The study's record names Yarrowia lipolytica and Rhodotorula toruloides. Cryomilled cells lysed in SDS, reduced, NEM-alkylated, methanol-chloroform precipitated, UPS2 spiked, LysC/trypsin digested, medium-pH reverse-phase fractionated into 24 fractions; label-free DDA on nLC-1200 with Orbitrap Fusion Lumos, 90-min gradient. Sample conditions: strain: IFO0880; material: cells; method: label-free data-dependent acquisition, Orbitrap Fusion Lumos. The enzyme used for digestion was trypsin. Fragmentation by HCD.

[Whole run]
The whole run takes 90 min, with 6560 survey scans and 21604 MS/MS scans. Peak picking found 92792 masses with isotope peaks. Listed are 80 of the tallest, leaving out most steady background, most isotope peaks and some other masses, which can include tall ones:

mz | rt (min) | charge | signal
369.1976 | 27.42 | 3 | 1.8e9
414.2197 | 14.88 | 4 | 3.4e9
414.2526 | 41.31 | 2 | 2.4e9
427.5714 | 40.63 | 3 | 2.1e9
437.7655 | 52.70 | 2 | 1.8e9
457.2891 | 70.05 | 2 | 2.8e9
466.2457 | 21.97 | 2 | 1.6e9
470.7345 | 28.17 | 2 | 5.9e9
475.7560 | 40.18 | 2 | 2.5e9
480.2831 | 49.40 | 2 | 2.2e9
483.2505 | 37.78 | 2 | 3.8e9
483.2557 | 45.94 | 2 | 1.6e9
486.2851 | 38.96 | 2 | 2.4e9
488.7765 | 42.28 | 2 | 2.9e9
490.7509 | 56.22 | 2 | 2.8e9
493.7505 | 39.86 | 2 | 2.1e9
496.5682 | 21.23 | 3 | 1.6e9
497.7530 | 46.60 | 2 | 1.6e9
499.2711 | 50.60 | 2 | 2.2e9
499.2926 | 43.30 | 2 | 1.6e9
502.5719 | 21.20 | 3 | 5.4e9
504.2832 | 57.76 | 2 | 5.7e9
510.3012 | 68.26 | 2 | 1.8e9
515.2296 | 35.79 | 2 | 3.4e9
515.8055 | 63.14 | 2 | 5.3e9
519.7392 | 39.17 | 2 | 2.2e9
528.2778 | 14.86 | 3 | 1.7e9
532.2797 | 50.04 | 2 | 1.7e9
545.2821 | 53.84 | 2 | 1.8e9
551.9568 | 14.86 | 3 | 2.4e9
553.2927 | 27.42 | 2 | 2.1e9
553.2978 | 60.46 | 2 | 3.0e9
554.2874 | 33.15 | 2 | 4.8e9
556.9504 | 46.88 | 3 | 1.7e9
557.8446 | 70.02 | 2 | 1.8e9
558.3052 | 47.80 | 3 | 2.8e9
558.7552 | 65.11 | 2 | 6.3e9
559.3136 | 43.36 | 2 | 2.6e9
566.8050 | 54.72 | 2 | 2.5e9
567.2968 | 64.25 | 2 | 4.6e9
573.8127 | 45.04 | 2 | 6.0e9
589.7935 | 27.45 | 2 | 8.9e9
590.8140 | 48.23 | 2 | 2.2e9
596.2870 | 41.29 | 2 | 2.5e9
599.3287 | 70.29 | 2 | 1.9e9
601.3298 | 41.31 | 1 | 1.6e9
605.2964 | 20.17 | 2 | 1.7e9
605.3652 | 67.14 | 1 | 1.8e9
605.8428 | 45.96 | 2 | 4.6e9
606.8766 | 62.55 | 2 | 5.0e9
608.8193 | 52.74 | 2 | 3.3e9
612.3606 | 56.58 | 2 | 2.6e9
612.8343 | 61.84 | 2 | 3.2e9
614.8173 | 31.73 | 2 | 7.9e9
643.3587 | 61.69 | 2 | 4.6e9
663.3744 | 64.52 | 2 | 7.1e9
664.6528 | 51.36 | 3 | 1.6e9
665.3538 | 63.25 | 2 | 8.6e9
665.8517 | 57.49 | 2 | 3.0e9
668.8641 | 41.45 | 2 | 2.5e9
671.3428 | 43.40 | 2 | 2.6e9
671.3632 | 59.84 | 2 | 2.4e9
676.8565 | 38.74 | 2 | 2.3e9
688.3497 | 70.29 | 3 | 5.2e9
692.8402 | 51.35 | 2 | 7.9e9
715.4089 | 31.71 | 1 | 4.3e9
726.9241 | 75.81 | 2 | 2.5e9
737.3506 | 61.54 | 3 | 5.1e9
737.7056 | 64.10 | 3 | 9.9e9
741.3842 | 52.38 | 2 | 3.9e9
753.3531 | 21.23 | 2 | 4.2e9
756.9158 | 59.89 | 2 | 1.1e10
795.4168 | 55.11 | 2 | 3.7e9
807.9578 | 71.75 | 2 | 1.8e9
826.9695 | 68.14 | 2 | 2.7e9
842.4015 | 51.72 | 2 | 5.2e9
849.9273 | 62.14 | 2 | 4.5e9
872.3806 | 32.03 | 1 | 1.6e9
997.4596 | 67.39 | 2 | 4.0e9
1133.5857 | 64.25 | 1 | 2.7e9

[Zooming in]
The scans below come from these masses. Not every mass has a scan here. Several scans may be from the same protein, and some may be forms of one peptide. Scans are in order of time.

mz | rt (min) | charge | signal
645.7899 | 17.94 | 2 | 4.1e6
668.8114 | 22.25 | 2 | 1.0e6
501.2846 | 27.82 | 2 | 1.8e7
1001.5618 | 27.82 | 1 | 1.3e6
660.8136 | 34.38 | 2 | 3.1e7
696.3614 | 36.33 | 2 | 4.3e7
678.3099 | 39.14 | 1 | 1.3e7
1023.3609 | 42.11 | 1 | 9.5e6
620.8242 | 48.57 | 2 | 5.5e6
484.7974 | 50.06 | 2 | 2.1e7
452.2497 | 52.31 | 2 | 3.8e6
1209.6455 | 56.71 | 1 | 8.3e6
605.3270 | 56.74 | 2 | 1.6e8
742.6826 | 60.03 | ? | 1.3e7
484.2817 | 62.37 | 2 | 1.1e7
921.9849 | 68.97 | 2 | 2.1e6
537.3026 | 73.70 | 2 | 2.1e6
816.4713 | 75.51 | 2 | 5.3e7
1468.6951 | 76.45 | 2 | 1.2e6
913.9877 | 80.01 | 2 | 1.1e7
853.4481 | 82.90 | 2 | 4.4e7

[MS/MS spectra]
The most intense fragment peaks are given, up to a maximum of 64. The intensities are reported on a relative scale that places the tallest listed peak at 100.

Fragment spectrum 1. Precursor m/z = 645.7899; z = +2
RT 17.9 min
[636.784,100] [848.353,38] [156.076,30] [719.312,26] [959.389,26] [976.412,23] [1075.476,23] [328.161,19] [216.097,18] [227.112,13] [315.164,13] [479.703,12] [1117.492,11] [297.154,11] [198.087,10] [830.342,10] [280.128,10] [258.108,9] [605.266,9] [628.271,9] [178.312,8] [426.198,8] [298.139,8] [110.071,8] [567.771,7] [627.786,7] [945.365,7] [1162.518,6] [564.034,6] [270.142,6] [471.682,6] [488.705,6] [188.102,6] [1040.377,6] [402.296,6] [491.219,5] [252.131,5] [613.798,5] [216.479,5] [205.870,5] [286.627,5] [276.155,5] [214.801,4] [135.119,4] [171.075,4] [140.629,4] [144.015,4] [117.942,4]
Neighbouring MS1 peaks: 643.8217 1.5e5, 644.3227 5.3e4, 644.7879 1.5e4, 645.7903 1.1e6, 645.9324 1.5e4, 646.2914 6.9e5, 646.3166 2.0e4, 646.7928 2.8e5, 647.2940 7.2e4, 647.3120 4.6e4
Annotated peaks: no assignments
Suggested sequence: no reliable match

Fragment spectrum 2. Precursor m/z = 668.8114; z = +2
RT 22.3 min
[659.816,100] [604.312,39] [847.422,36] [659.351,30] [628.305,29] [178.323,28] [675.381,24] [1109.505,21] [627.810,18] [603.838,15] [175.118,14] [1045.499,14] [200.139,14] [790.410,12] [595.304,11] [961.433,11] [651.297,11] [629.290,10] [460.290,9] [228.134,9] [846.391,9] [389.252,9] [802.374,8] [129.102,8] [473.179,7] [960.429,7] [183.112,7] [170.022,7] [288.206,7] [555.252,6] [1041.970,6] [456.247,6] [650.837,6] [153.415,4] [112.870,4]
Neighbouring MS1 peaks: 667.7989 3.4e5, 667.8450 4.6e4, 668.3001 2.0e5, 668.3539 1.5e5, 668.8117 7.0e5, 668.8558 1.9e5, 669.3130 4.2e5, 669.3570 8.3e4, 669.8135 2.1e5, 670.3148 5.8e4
Annotated peaks: 175.12 -> y1 +R, 288.21 -> y2 +L, 389.25 -> y3 +T, 460.29 -> y4 +A, 675.38 -> y6 +SQ, 790.41 -> y7 +D, 847.42 -> y8 +G, 1109.51 -> y10 +DM(ox), 555.25 -> y10++, 228.13 -> b2 +QV, 1045.50 -> y10-CH4SO, 473.18 -> b4-NH3, 200.14 -> a2, 659.82 -> precursor-H2O++
Suggested sequence: QVDM(ox)GDSQATLR
Certainty: firm
Protein: Mitochondrial protein Pet127-domain containing protein (FGENESH: predicted gene_5.397, A0A0K3CIE5)

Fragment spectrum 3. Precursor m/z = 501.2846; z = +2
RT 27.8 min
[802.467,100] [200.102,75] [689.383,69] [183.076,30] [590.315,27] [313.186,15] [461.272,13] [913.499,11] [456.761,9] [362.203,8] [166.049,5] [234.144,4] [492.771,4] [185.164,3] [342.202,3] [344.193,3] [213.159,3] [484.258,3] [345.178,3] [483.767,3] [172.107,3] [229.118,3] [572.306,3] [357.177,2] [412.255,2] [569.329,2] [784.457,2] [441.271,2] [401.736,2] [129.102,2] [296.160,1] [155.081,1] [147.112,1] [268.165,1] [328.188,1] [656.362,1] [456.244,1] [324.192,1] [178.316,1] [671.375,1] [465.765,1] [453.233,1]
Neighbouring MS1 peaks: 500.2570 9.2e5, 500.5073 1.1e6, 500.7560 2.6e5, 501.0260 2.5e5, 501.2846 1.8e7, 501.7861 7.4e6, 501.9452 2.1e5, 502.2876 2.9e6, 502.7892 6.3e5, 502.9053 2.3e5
Annotated peaks: 147.11 -> y1 +K, 234.14 -> y2 +S, 362.20 -> y3 +Q, 461.27 -> y4 +V, 590.32 -> y5 +E, 689.38 -> y6 +V, 802.47 -> y7 +I, 401.74 -> y7++, 465.77 -> y8++ +Q, 200.10 -> b2 +AQ, 313.19 -> b3 +I, 412.26 -> b4 +V, 129.10 -> y1-H2O, 344.19 -> y3-H2O, 345.18 -> y3-NH3, 572.31 -> y5-H2O, 671.38 -> y6-H2O, 784.46 -> y7-H2O, 913.50 -> y8-NH3, 456.76 -> y8-H2O++, 183.08 -> b2-NH3, 296.16 -> b3-NH3, 172.11 -> a2, 492.77 -> precursor-NH3++, 185.16 -> int IV-CO, 213.16 -> int IV, 229.12 -> int VE, 324.19 -> int IVE-H2O, 328.19 -> int VEV, 342.20 -> int IVE, 357.18 -> int EVQ, 441.27 -> int IVEV, 456.24 -> int VEVQ
Suggested sequence: AQIVEVQSK
Certainty: firm
Protein: Mitochondrial protein Pet127-domain containing protein (FGENESH: predicted gene_5.397, A0A0K3CIE5)

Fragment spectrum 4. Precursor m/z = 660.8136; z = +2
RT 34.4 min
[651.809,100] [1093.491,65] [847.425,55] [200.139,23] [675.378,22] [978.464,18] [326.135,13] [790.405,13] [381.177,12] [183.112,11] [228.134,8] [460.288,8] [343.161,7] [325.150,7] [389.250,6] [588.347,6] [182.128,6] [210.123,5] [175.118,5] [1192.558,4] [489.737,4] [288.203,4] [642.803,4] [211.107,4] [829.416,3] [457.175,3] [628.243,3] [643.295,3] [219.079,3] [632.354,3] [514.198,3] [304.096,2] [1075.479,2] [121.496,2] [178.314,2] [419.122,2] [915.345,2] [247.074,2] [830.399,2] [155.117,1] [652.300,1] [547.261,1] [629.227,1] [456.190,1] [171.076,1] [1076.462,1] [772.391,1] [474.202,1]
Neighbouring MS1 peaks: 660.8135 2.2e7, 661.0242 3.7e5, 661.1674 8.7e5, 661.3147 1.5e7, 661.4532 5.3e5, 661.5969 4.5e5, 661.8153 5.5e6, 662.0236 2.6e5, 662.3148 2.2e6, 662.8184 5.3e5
Relative to scan 2, this peptide measures about 16.00 Da lighter. Recurring here: scan 2's b2, y1, y2, y3, y4, y6, y7 and y8. Shifted by that mass: that scan's y10 to 1093.49.
Annotated peaks: 175.12 -> y1 +R, 288.20 -> y2 +L, 389.25 -> y3 +T, 460.29 -> y4 +A, 588.35 -> y5 +Q, 675.38 -> y6 +S, 790.41 -> y7 +D, 847.43 -> y8 +G, 978.46 -> y9 +M, 489.74 -> y9++, 1093.49 -> y10 +D, 1192.56 -> y11 +V, 228.13 -> b2 +QV, 343.16 -> b3 +D, 474.20 -> b4 +M, 772.39 -> y7-H2O, 829.42 -> y8-H2O, 830.40 -> y8-NH3, 1075.48 -> y10-H2O, 1076.46 -> y10-NH3, 210.12 -> b2-H2O, 211.11 -> b2-NH3, 325.15 -> b3-H2O, 326.14 -> b3-NH3, 456.19 -> b4-H2O, 457.18 -> b4-NH3, 514.20 -> b5-NH3, 628.24 -> b6-H2O, 629.23 -> b6-NH3, 915.35 -> b9-NH3, 200.14 -> a2, 651.81 -> precursor-H2O++, 652.30 -> precursor-NH3++, 219.08 -> int DM-CO, 247.07 -> int DM, 304.10 -> int DMG, 419.12 -> int DMGD
Suggested sequence: QVDMGDSQATLR
Certainty: firm
Protein: Mitochondrial protein Pet127-domain containing protein (FGENESH: predicted gene_5.397, A0A0K3CIE5)

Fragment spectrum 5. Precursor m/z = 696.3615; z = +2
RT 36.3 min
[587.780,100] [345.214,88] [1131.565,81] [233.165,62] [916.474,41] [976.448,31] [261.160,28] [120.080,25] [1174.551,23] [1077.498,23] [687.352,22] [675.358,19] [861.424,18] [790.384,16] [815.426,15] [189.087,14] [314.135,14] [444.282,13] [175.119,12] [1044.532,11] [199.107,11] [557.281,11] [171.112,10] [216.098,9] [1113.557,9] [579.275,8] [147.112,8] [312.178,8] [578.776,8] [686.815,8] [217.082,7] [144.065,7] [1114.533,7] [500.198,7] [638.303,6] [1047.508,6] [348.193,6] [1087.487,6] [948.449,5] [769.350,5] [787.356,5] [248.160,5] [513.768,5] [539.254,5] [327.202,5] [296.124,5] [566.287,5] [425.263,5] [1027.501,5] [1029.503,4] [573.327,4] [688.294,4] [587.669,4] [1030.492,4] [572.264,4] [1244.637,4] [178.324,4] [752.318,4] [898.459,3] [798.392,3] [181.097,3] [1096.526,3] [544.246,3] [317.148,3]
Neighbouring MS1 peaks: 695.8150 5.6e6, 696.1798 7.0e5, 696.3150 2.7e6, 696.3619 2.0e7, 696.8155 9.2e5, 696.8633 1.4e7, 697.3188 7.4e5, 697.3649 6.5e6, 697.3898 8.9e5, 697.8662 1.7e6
Annotated peaks: 147.11 -> y1 +K, 248.16 -> y2 +T, 345.21 -> y3 +P, 444.28 -> y4 +V, 573.33 -> y5 +E, 815.43 -> y7 +QN, 916.47 -> y8 +T, 1044.53 -> y9 +Q, 1131.57 -> y10 +S, 566.29 -> y10++, 261.16 -> b2 +FL, 348.19 -> b3 +S, 948.45 -> b8, 1047.51 -> b9 +V, 327.20 -> y3-H2O, 898.46 -> y8-H2O, 1027.50 -> y9-NH3, 513.77 -> y9-H2O++, 1113.56 -> y10-H2O, 1114.53 -> y10-NH3, 557.28 -> y10-H2O++, 1029.50 -> b9-H2O, 1030.49 -> b9-NH3, 233.17 -> a2, 687.35 -> precursor-H2O++, 171.11 -> int PT-CO, 181.10 -> int PT-H2O, 199.11 -> int PT, 216.10 -> int SQ, 317.15 -> int SQT, 120.08 -> imm. F
Suggested sequence: FLSQTQNEVPTK
Certainty: firm
Protein: Mitochondrial protein Pet127-domain containing protein (FGENESH: predicted gene_5.397, A0A0K3CIE5)

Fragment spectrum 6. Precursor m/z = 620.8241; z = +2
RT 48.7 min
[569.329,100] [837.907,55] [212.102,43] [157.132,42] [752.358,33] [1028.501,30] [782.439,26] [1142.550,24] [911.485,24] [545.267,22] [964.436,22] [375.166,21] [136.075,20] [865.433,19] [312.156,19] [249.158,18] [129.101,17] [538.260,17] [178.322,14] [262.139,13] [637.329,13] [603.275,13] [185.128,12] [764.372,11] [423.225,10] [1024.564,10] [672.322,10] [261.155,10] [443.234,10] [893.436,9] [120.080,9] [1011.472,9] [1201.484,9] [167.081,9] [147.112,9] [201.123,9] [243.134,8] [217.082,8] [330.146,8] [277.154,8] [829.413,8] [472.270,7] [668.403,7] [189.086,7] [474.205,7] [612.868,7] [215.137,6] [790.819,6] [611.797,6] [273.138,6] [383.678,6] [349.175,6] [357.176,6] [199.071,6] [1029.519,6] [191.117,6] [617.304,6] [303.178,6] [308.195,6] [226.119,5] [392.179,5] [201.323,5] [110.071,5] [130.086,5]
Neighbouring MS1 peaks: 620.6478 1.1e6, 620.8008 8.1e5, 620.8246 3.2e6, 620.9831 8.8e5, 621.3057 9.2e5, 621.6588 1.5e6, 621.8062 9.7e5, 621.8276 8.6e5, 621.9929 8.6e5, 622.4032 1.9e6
Annotated peaks: 147.11 -> y1 +K, 262.14 -> y2 +D, 472.27 -> y4 +PI, 569.33 -> y5 +P, 668.40 -> y6 +V, 782.44 -> y7 +N, 911.49 -> y8 +E, 1024.56 -> y9 +L, 217.08 -> b2 +DT, 672.32 -> b6, 129.10 -> y1-H2O, 130.09 -> y1-NH3, 199.07 -> b2-H2O, 312.16 -> b3-H2O, 752.36 -> b7-NH3, 189.09 -> a2, 308.20 -> int PPI, 357.18 -> int LEN, 423.23 -> int PPID
Suggested sequence: DTLENVPPIDK
Certainty: firm
Protein: Mitochondrial protein Pet127-domain containing protein (FGENESH: predicted gene_5.397, A0A0K3CIE5)

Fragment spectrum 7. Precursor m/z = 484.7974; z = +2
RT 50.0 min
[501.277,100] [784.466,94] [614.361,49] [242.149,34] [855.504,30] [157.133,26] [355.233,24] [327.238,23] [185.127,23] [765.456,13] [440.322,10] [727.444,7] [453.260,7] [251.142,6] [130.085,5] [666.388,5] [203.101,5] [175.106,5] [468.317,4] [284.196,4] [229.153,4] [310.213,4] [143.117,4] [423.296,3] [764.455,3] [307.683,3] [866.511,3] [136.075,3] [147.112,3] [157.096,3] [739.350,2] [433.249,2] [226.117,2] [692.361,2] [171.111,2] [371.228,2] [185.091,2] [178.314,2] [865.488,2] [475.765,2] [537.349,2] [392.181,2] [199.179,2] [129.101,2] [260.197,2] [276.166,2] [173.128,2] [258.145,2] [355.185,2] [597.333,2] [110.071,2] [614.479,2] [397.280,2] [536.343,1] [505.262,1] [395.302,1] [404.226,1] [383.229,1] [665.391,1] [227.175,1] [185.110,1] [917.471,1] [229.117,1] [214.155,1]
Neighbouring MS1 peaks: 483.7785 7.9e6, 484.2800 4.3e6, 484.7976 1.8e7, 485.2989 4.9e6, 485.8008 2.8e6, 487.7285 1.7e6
Annotated peaks: 276.17 -> y2 +TR, 404.23 -> y3 +Q, 501.28 -> y4 +P, 251.14 -> y4++, 614.36 -> y5 +L, 307.68 -> y5++, 727.44 -> y6 +L, 784.47 -> y7 +G, 855.50 -> y8 +A, 185.13 -> b2 +LA, 242.15 -> b3 +G, 355.23 -> b4 +L, 468.32 -> b5 +L, 597.33 -> y5-NH3, 157.13 -> a2, 214.16 -> a3, 327.24 -> a4, 440.32 -> a5, 143.12 -> int GL-CO, 171.11 -> int GL, 199.18 -> int LL-CO, 226.12 -> int PQ, 227.18 -> int LL, 284.20 -> int GLL
Suggested sequence: LAGLLPQTR
Certainty: firm
Protein: Mitochondrial protein Pet127-domain containing protein (FGENESH: predicted gene_5.397, A0A0K3CIE5)

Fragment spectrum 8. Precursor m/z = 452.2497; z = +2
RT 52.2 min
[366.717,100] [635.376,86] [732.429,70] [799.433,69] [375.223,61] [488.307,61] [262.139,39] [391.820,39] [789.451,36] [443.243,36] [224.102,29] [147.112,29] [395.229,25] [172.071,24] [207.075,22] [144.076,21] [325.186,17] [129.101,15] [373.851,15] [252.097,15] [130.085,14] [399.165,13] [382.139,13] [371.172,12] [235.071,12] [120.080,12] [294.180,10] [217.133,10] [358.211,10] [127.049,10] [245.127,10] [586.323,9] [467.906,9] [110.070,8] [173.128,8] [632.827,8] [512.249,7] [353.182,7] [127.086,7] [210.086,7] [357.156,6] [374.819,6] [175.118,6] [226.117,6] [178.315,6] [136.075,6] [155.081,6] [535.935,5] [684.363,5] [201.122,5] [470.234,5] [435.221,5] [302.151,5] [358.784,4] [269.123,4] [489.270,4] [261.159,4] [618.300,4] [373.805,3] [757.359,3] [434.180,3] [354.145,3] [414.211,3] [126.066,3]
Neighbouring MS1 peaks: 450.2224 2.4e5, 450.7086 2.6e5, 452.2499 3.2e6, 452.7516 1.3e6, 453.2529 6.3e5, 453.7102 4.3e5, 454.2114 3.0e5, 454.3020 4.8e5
Annotated peaks: 147.11 -> y1 +K, 262.14 -> y2 +D, 375.22 -> y3 +L, 488.31 -> y4 +L, 635.38 -> y5 +F, 732.43 -> y6 +P, 366.72 -> y6++, 789.45 -> y7 +G, 395.23 -> y7++, 172.07 -> b2 +NG, 269.12 -> b3 +P, 129.10 -> y1-H2O, 130.09 -> y1-NH3, 252.10 -> b3-NH3, 399.17 -> b4-NH3, 512.25 -> b5-NH3, 144.08 -> a2, 443.24 -> precursor-H2O++, 127.09 -> int GP-CO, 155.08 -> int GP, 217.13 -> int PF-CO, 245.13 -> int PF, 261.16 -> int FL, 302.15 -> int GPF, 358.21 -> int PFL, 489.27 -> int FLLD, 586.32 -> int PFLLD, 120.08 -> imm. F
Suggested sequence: NGPFLLDK
Certainty: firm
Protein: Mitochondrial protein Pet127-domain containing protein (FGENESH: predicted gene_5.397, A0A0K3CIE5)

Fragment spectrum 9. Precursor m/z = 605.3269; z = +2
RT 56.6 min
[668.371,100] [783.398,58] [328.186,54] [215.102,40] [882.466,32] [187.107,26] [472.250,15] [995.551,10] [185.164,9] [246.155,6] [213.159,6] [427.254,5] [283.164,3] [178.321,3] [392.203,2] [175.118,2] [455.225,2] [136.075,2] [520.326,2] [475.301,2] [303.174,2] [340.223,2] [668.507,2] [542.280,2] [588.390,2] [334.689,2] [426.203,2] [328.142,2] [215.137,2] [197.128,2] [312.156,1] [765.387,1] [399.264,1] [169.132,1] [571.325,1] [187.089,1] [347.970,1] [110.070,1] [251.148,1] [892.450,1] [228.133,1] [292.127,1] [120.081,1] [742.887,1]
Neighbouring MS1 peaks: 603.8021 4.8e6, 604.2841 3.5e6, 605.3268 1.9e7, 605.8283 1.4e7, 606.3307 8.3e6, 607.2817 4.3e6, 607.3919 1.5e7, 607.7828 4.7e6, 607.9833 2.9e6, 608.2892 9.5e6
Annotated peaks: 175.12 -> y1 +R, 246.16 -> y2 +A, 472.25 -> y4 +PE, 571.33 -> y5 +V, 668.37 -> y6 +P, 334.69 -> y6++, 783.40 -> y7 +D, 392.20 -> y7++, 882.47 -> y8 +V, 995.55 -> y9 +L, 215.10 -> b2 +DV, 328.19 -> b3 +L, 427.25 -> b4 +V, 542.28 -> b5 +D, 455.23 -> y4-NH3, 765.39 -> y7-H2O, 187.11 -> a2, 169.13 -> int PV-CO, 185.16 -> int VL-CO, 197.13 -> int PV, 213.16 -> int VL, 312.16 -> int VDP
Suggested sequence: DVLVDPVPEAR
Certainty: firm
Protein: eIF-2-alpha kinase activator GCN1 (FGENESH: predicted gene_2.539, A0A0K3C738)

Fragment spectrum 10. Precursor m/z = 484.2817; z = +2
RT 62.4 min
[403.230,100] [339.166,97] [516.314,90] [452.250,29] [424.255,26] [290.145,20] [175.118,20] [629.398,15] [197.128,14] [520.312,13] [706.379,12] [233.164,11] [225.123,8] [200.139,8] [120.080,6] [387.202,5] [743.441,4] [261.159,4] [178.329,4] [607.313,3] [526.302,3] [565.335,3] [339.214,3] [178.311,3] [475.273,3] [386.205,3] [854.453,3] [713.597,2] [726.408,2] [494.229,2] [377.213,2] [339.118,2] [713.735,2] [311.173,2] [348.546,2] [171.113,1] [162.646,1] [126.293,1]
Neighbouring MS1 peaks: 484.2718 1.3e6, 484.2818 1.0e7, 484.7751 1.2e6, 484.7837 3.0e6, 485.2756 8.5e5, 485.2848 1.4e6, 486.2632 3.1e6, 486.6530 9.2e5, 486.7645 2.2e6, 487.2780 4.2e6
Annotated peaks: no assignments
Suggested sequence: unassigned

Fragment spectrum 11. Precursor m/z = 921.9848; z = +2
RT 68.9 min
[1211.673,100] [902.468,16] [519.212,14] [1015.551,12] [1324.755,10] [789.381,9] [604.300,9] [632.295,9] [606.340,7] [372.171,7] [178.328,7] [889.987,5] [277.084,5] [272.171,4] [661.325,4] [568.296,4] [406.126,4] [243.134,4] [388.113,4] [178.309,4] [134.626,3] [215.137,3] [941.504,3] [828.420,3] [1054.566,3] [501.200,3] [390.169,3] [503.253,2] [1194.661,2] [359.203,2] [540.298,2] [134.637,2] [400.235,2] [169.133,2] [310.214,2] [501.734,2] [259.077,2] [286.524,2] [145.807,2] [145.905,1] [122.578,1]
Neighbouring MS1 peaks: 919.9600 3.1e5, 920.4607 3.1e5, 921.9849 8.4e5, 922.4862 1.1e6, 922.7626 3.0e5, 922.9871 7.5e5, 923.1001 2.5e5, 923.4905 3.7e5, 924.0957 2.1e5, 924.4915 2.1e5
Annotated peaks: 272.17 -> y2 +PR, 359.20 -> y3 +S, 661.33 -> y6 +NTS, 789.38 -> y7 +Q, 902.47 -> y8 +L, 1015.55 -> y9 +I, 1211.67 -> y11 +PV, 606.34 -> y11++, 1324.76 -> y12 +L, 243.13 -> b2 +LE, 519.21 -> b4 +EM(ox), 632.30 -> b5 +L, 828.42 -> b7 +PV, 941.50 -> b8 +I, 501.20 -> b4-H2O, 568.30 -> b5-CH4SO, 215.14 -> a2, 604.30 -> a5, 889.99 -> precursor-CH4SO++, 277.08 -> int EM(ox), 310.21 -> int LPV, 390.17 -> int EM(ox)L, 406.13 -> int EEM(ox)
Suggested sequence: LEEM(ox)LPVILQNTSSPR
Certainty: firm
Protein: eIF-2-alpha kinase activator GCN1 (FGENESH: predicted gene_2.539, A0A0K3C738)

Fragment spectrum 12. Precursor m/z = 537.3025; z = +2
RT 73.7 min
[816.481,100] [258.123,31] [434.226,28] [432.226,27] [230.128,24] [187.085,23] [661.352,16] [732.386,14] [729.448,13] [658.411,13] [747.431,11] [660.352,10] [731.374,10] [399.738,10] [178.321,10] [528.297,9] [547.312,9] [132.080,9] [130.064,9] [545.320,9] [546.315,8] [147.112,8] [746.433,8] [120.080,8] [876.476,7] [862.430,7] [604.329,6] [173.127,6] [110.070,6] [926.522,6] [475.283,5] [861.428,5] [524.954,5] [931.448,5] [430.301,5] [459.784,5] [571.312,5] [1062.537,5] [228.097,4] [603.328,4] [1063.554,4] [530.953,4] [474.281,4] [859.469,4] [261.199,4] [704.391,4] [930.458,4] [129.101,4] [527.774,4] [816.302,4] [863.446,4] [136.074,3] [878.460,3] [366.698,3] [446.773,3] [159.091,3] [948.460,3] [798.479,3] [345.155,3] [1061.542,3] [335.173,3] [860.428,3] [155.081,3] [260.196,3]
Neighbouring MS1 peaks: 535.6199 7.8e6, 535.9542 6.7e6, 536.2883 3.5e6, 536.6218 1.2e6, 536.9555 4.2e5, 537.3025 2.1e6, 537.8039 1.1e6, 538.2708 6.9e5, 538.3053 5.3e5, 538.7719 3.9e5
Annotated peaks: 147.11 -> y1 +K, 430.30 -> y4 +ALV, 658.41 -> y6 +LD, 729.45 -> y7 +A, 816.48 -> y8 +S, 258.12 -> b2 +AW, 345.16 -> b3 +S, 129.10 -> y1-H2O, 399.74 -> y8-H2O++, 230.13 -> a2, 528.30 -> precursor-H2O++, 159.09 -> imm. W
Suggested sequence: AWSALDALVK
Certainty: firm
Protein: eIF-2-alpha kinase activator GCN1 (FGENESH: predicted gene_2.539, A0A0K3C738)

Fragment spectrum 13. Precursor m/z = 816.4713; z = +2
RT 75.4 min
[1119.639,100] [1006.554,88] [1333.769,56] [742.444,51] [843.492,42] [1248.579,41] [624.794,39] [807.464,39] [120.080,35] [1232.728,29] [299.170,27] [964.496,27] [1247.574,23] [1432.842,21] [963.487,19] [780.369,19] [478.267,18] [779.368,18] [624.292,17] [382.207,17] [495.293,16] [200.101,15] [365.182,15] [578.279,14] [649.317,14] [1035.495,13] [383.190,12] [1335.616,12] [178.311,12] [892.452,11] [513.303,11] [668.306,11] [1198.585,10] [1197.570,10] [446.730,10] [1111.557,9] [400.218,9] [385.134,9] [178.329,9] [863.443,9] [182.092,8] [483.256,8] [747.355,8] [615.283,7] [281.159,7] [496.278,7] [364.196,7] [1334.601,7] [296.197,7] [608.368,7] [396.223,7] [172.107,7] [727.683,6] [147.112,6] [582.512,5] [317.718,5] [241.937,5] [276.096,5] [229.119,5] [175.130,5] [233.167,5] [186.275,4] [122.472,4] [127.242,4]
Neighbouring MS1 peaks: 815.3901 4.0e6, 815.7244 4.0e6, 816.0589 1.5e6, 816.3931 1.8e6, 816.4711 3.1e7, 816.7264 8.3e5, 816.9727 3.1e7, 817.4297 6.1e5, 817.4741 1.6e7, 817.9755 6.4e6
Annotated peaks: 147.11 -> y1 +K, 742.44 -> y7, 843.49 -> y8 +T, 1006.55 -> y9 +Y, 1119.64 -> y10 +I, 1232.73 -> y11 +I, 1333.77 -> y12 +T, 1432.84 -> y13 +V, 200.10 -> b2 +QA, 299.17 -> b3 +V, 400.22 -> b4 +T, 513.30 -> b5 +I, 182.09 -> b2-H2O, 281.16 -> b3-H2O, 382.21 -> b4-H2O, 383.19 -> b4-NH3, 495.29 -> b5-H2O, 496.28 -> b5-NH3, 172.11 -> a2, 807.46 -> precursor-H2O++, 483.26 -> int PASNI
Suggested sequence: QAVTIIYTPASNILK
Certainty: firm
Protein: BY PROTMAP: gi|472585333|gb|EMS22887.1| coiled-coil domain-containing protein 25 [Rhodosporidium toruloides NP11] gi|647399557|emb|CDR44416.1| RHTO0S09e03950g1_1 [Rhodosporidium toruloides] (FGENESH: predicted gene_11.182, A0A0K3CMZ0)
Looks chimeric with: GHGAEVLDLAFSPDGDTLASASADK (3+), giving 578.28 -> y6, 649.32 -> y7, 779.37 -> b8, 863.44 -> y9, 892.45 -> b9, 963.49 -> b10, 1035.50 -> y11, 1247.57 -> y13, 1334.60 -> y14

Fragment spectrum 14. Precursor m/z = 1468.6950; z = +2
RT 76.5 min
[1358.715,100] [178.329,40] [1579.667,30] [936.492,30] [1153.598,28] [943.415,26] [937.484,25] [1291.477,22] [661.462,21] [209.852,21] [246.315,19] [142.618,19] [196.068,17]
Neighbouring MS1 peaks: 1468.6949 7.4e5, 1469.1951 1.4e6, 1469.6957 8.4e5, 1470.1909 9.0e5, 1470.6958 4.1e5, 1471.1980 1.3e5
Annotated peaks: 936.49 -> y8, 1358.72 -> y12, 943.42 -> b9
Suggested sequence: AWDGSDPTLYQSEQPPVEPIDISTYK
Certainty: tentative
Protein: Mitochondrial protein Pet127-domain containing protein (FGENESH: predicted gene_5.397, A0A0K3CIE5), if the peptide is right

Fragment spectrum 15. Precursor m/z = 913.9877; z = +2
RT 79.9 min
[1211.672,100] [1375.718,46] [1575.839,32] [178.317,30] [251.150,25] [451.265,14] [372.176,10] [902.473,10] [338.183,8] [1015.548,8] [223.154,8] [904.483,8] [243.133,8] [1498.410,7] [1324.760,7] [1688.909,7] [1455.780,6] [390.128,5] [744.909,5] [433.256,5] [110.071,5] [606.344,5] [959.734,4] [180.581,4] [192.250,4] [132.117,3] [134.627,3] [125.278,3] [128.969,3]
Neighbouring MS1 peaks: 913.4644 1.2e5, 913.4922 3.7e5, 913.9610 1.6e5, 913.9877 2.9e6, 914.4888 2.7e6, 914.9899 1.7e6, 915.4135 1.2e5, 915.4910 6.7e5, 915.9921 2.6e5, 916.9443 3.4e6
Compared with scan 11, the neutral mass is about 15.99 Da lighter. Shared peaks include scan 11's b2, y8, y9, y11, y11++ and y12.
Annotated peaks: 902.47 -> y8, 1015.55 -> y9 +I, 1211.67 -> y11 +PV, 606.34 -> y11++, 1324.76 -> y12 +L, 1455.78 -> y13 +M, 243.13 -> b2 +LE, 372.18 -> b3 +E
Suggested sequence: LEEMLPVILQNTSSPR
Certainty: good
Protein: eIF-2-alpha kinase activator GCN1 (FGENESH: predicted gene_2.539, A0A0K3C738)

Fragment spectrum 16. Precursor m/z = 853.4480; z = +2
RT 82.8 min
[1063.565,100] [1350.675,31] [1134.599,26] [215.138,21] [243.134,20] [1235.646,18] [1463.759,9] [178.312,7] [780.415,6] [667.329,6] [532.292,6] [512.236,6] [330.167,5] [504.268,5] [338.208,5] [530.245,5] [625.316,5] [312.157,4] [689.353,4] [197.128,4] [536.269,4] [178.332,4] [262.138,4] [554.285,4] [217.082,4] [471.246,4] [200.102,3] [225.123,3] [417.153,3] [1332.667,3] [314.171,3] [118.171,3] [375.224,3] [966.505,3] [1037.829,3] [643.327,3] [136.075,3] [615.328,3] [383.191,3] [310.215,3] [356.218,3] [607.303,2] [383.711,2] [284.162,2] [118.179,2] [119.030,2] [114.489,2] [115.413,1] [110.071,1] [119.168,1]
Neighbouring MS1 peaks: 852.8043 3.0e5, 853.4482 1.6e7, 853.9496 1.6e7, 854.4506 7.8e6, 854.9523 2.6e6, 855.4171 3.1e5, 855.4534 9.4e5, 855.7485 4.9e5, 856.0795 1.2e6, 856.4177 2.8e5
Annotated peaks: 262.14 -> y2 +DK, 375.22 -> y3 +L, 504.27 -> y4 +E, 667.33 -> y5 +Y, 780.42 -> y6 +L, 966.51 -> y8 +SV, 1063.57 -> y9 +P, 532.29 -> y9++, 1134.60 -> y10 +A, 1235.65 -> y11 +T, 1350.68 -> y12 +D, 1463.76 -> y13 +I, 243.13 -> b2 +EL, 356.22 -> b3 +I, 471.25 -> b4 +D, 643.33 -> b6 +TA, 1332.67 -> y12-H2O, 225.12 -> b2-H2O, 338.21 -> b3-H2O, 554.29 -> b5-H2O, 625.32 -> b6-H2O, 215.14 -> a2, 217.08 -> int DT, 284.16 -> int PSV, 312.16 -> int IDT-H2O, 330.17 -> int IDT, 689.35 -> int PSVLYE, 136.08 -> imm. Y
Suggested sequence: ELIDTAPSVLYELDK
Certainty: firm
Protein: eIF-2-alpha kinase activator GCN1 (FGENESH: predicted gene_2.539, A0A0K3C738)

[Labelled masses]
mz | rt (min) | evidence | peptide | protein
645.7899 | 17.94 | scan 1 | unlabelled | -
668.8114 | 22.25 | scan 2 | QVDM(ox)GDSQATLR | Mitochondrial protein Pet127-domain containing protein (A0A0K3CIE5)
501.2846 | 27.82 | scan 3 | AQIVEVQSK | Mitochondrial protein Pet127-domain containing protein (A0A0K3CIE5)
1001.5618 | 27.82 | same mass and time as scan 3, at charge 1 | AQIVEVQSK | Mitochondrial protein Pet127-domain containing protein (A0A0K3CIE5)
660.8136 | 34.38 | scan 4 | QVDMGDSQATLR | Mitochondrial protein Pet127-domain containing protein (A0A0K3CIE5)
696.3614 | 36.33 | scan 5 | FLSQTQNEVPTK | Mitochondrial protein Pet127-domain containing protein (A0A0K3CIE5)
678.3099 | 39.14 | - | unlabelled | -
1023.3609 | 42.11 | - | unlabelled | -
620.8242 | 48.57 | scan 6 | DTLENVPPIDK | Mitochondrial protein Pet127-domain containing protein (A0A0K3CIE5)
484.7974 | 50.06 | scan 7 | LAGLLPQTR | Mitochondrial protein Pet127-domain containing protein (A0A0K3CIE5)
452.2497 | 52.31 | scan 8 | NGPFLLDK | Mitochondrial protein Pet127-domain containing protein (A0A0K3CIE5)
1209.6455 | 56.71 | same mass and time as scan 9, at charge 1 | DVLVDPVPEAR | eIF-2-alpha kinase activator GCN1 (A0A0K3C738)
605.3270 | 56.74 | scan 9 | DVLVDPVPEAR | eIF-2-alpha kinase activator GCN1 (A0A0K3C738)
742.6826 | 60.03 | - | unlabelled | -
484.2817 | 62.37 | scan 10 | unlabelled | -
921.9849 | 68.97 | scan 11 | LEEM(ox)LPVILQNTSSPR | eIF-2-alpha kinase activator GCN1 (A0A0K3C738)
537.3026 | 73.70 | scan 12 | AWSALDALVK | eIF-2-alpha kinase activator GCN1 (A0A0K3C738)
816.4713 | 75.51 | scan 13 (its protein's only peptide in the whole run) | QAVTIIYTPASNILK | BY PROTMAP: gi|472585333|gb|EMS22887.1| coiled-coil domain-containing protein 25 [Rhodosporidium toruloides NP11] gi|647399557|emb|CDR44416.1| RHTO0S09e03950g1_1 [Rhodosporidium toruloides] (A0A0K3CMZ0) (rests on one peptide)
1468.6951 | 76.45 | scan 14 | AWDGSDPTLYQSEQPPVEPIDISTYK (uncertain) | Mitochondrial protein Pet127-domain containing protein (A0A0K3CIE5), if the peptide is right
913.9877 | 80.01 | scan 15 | LEEMLPVILQNTSSPR | eIF-2-alpha kinase activator GCN1 (A0A0K3C738)
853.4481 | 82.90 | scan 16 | ELIDTAPSVLYELDK | eIF-2-alpha kinase activator GCN1 (A0A0K3C738)

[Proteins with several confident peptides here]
- Scans 2, 3, 4, 5, 6, 7 and 8: 6 peptides of Mitochondrial protein Pet127-domain containing protein (FGENESH: predicted gene_5.397, A0A0K3CIE5). These scans cover residues 116-127, 155-166, 334-341, 379-387, 483-493 and 1003-1011 of its 1017 residues. Scan 14 may belong here too.
- Scans 9, 11, 12, 15 and 16: 4 peptides of eIF-2-alpha kinase activator GCN1 (FGENESH: predicted gene_2.539, A0A0K3C738). These scans cover residues 1674-1684, 1742-1757, 2230-2239 and 2504-2518 of its 2569 residues.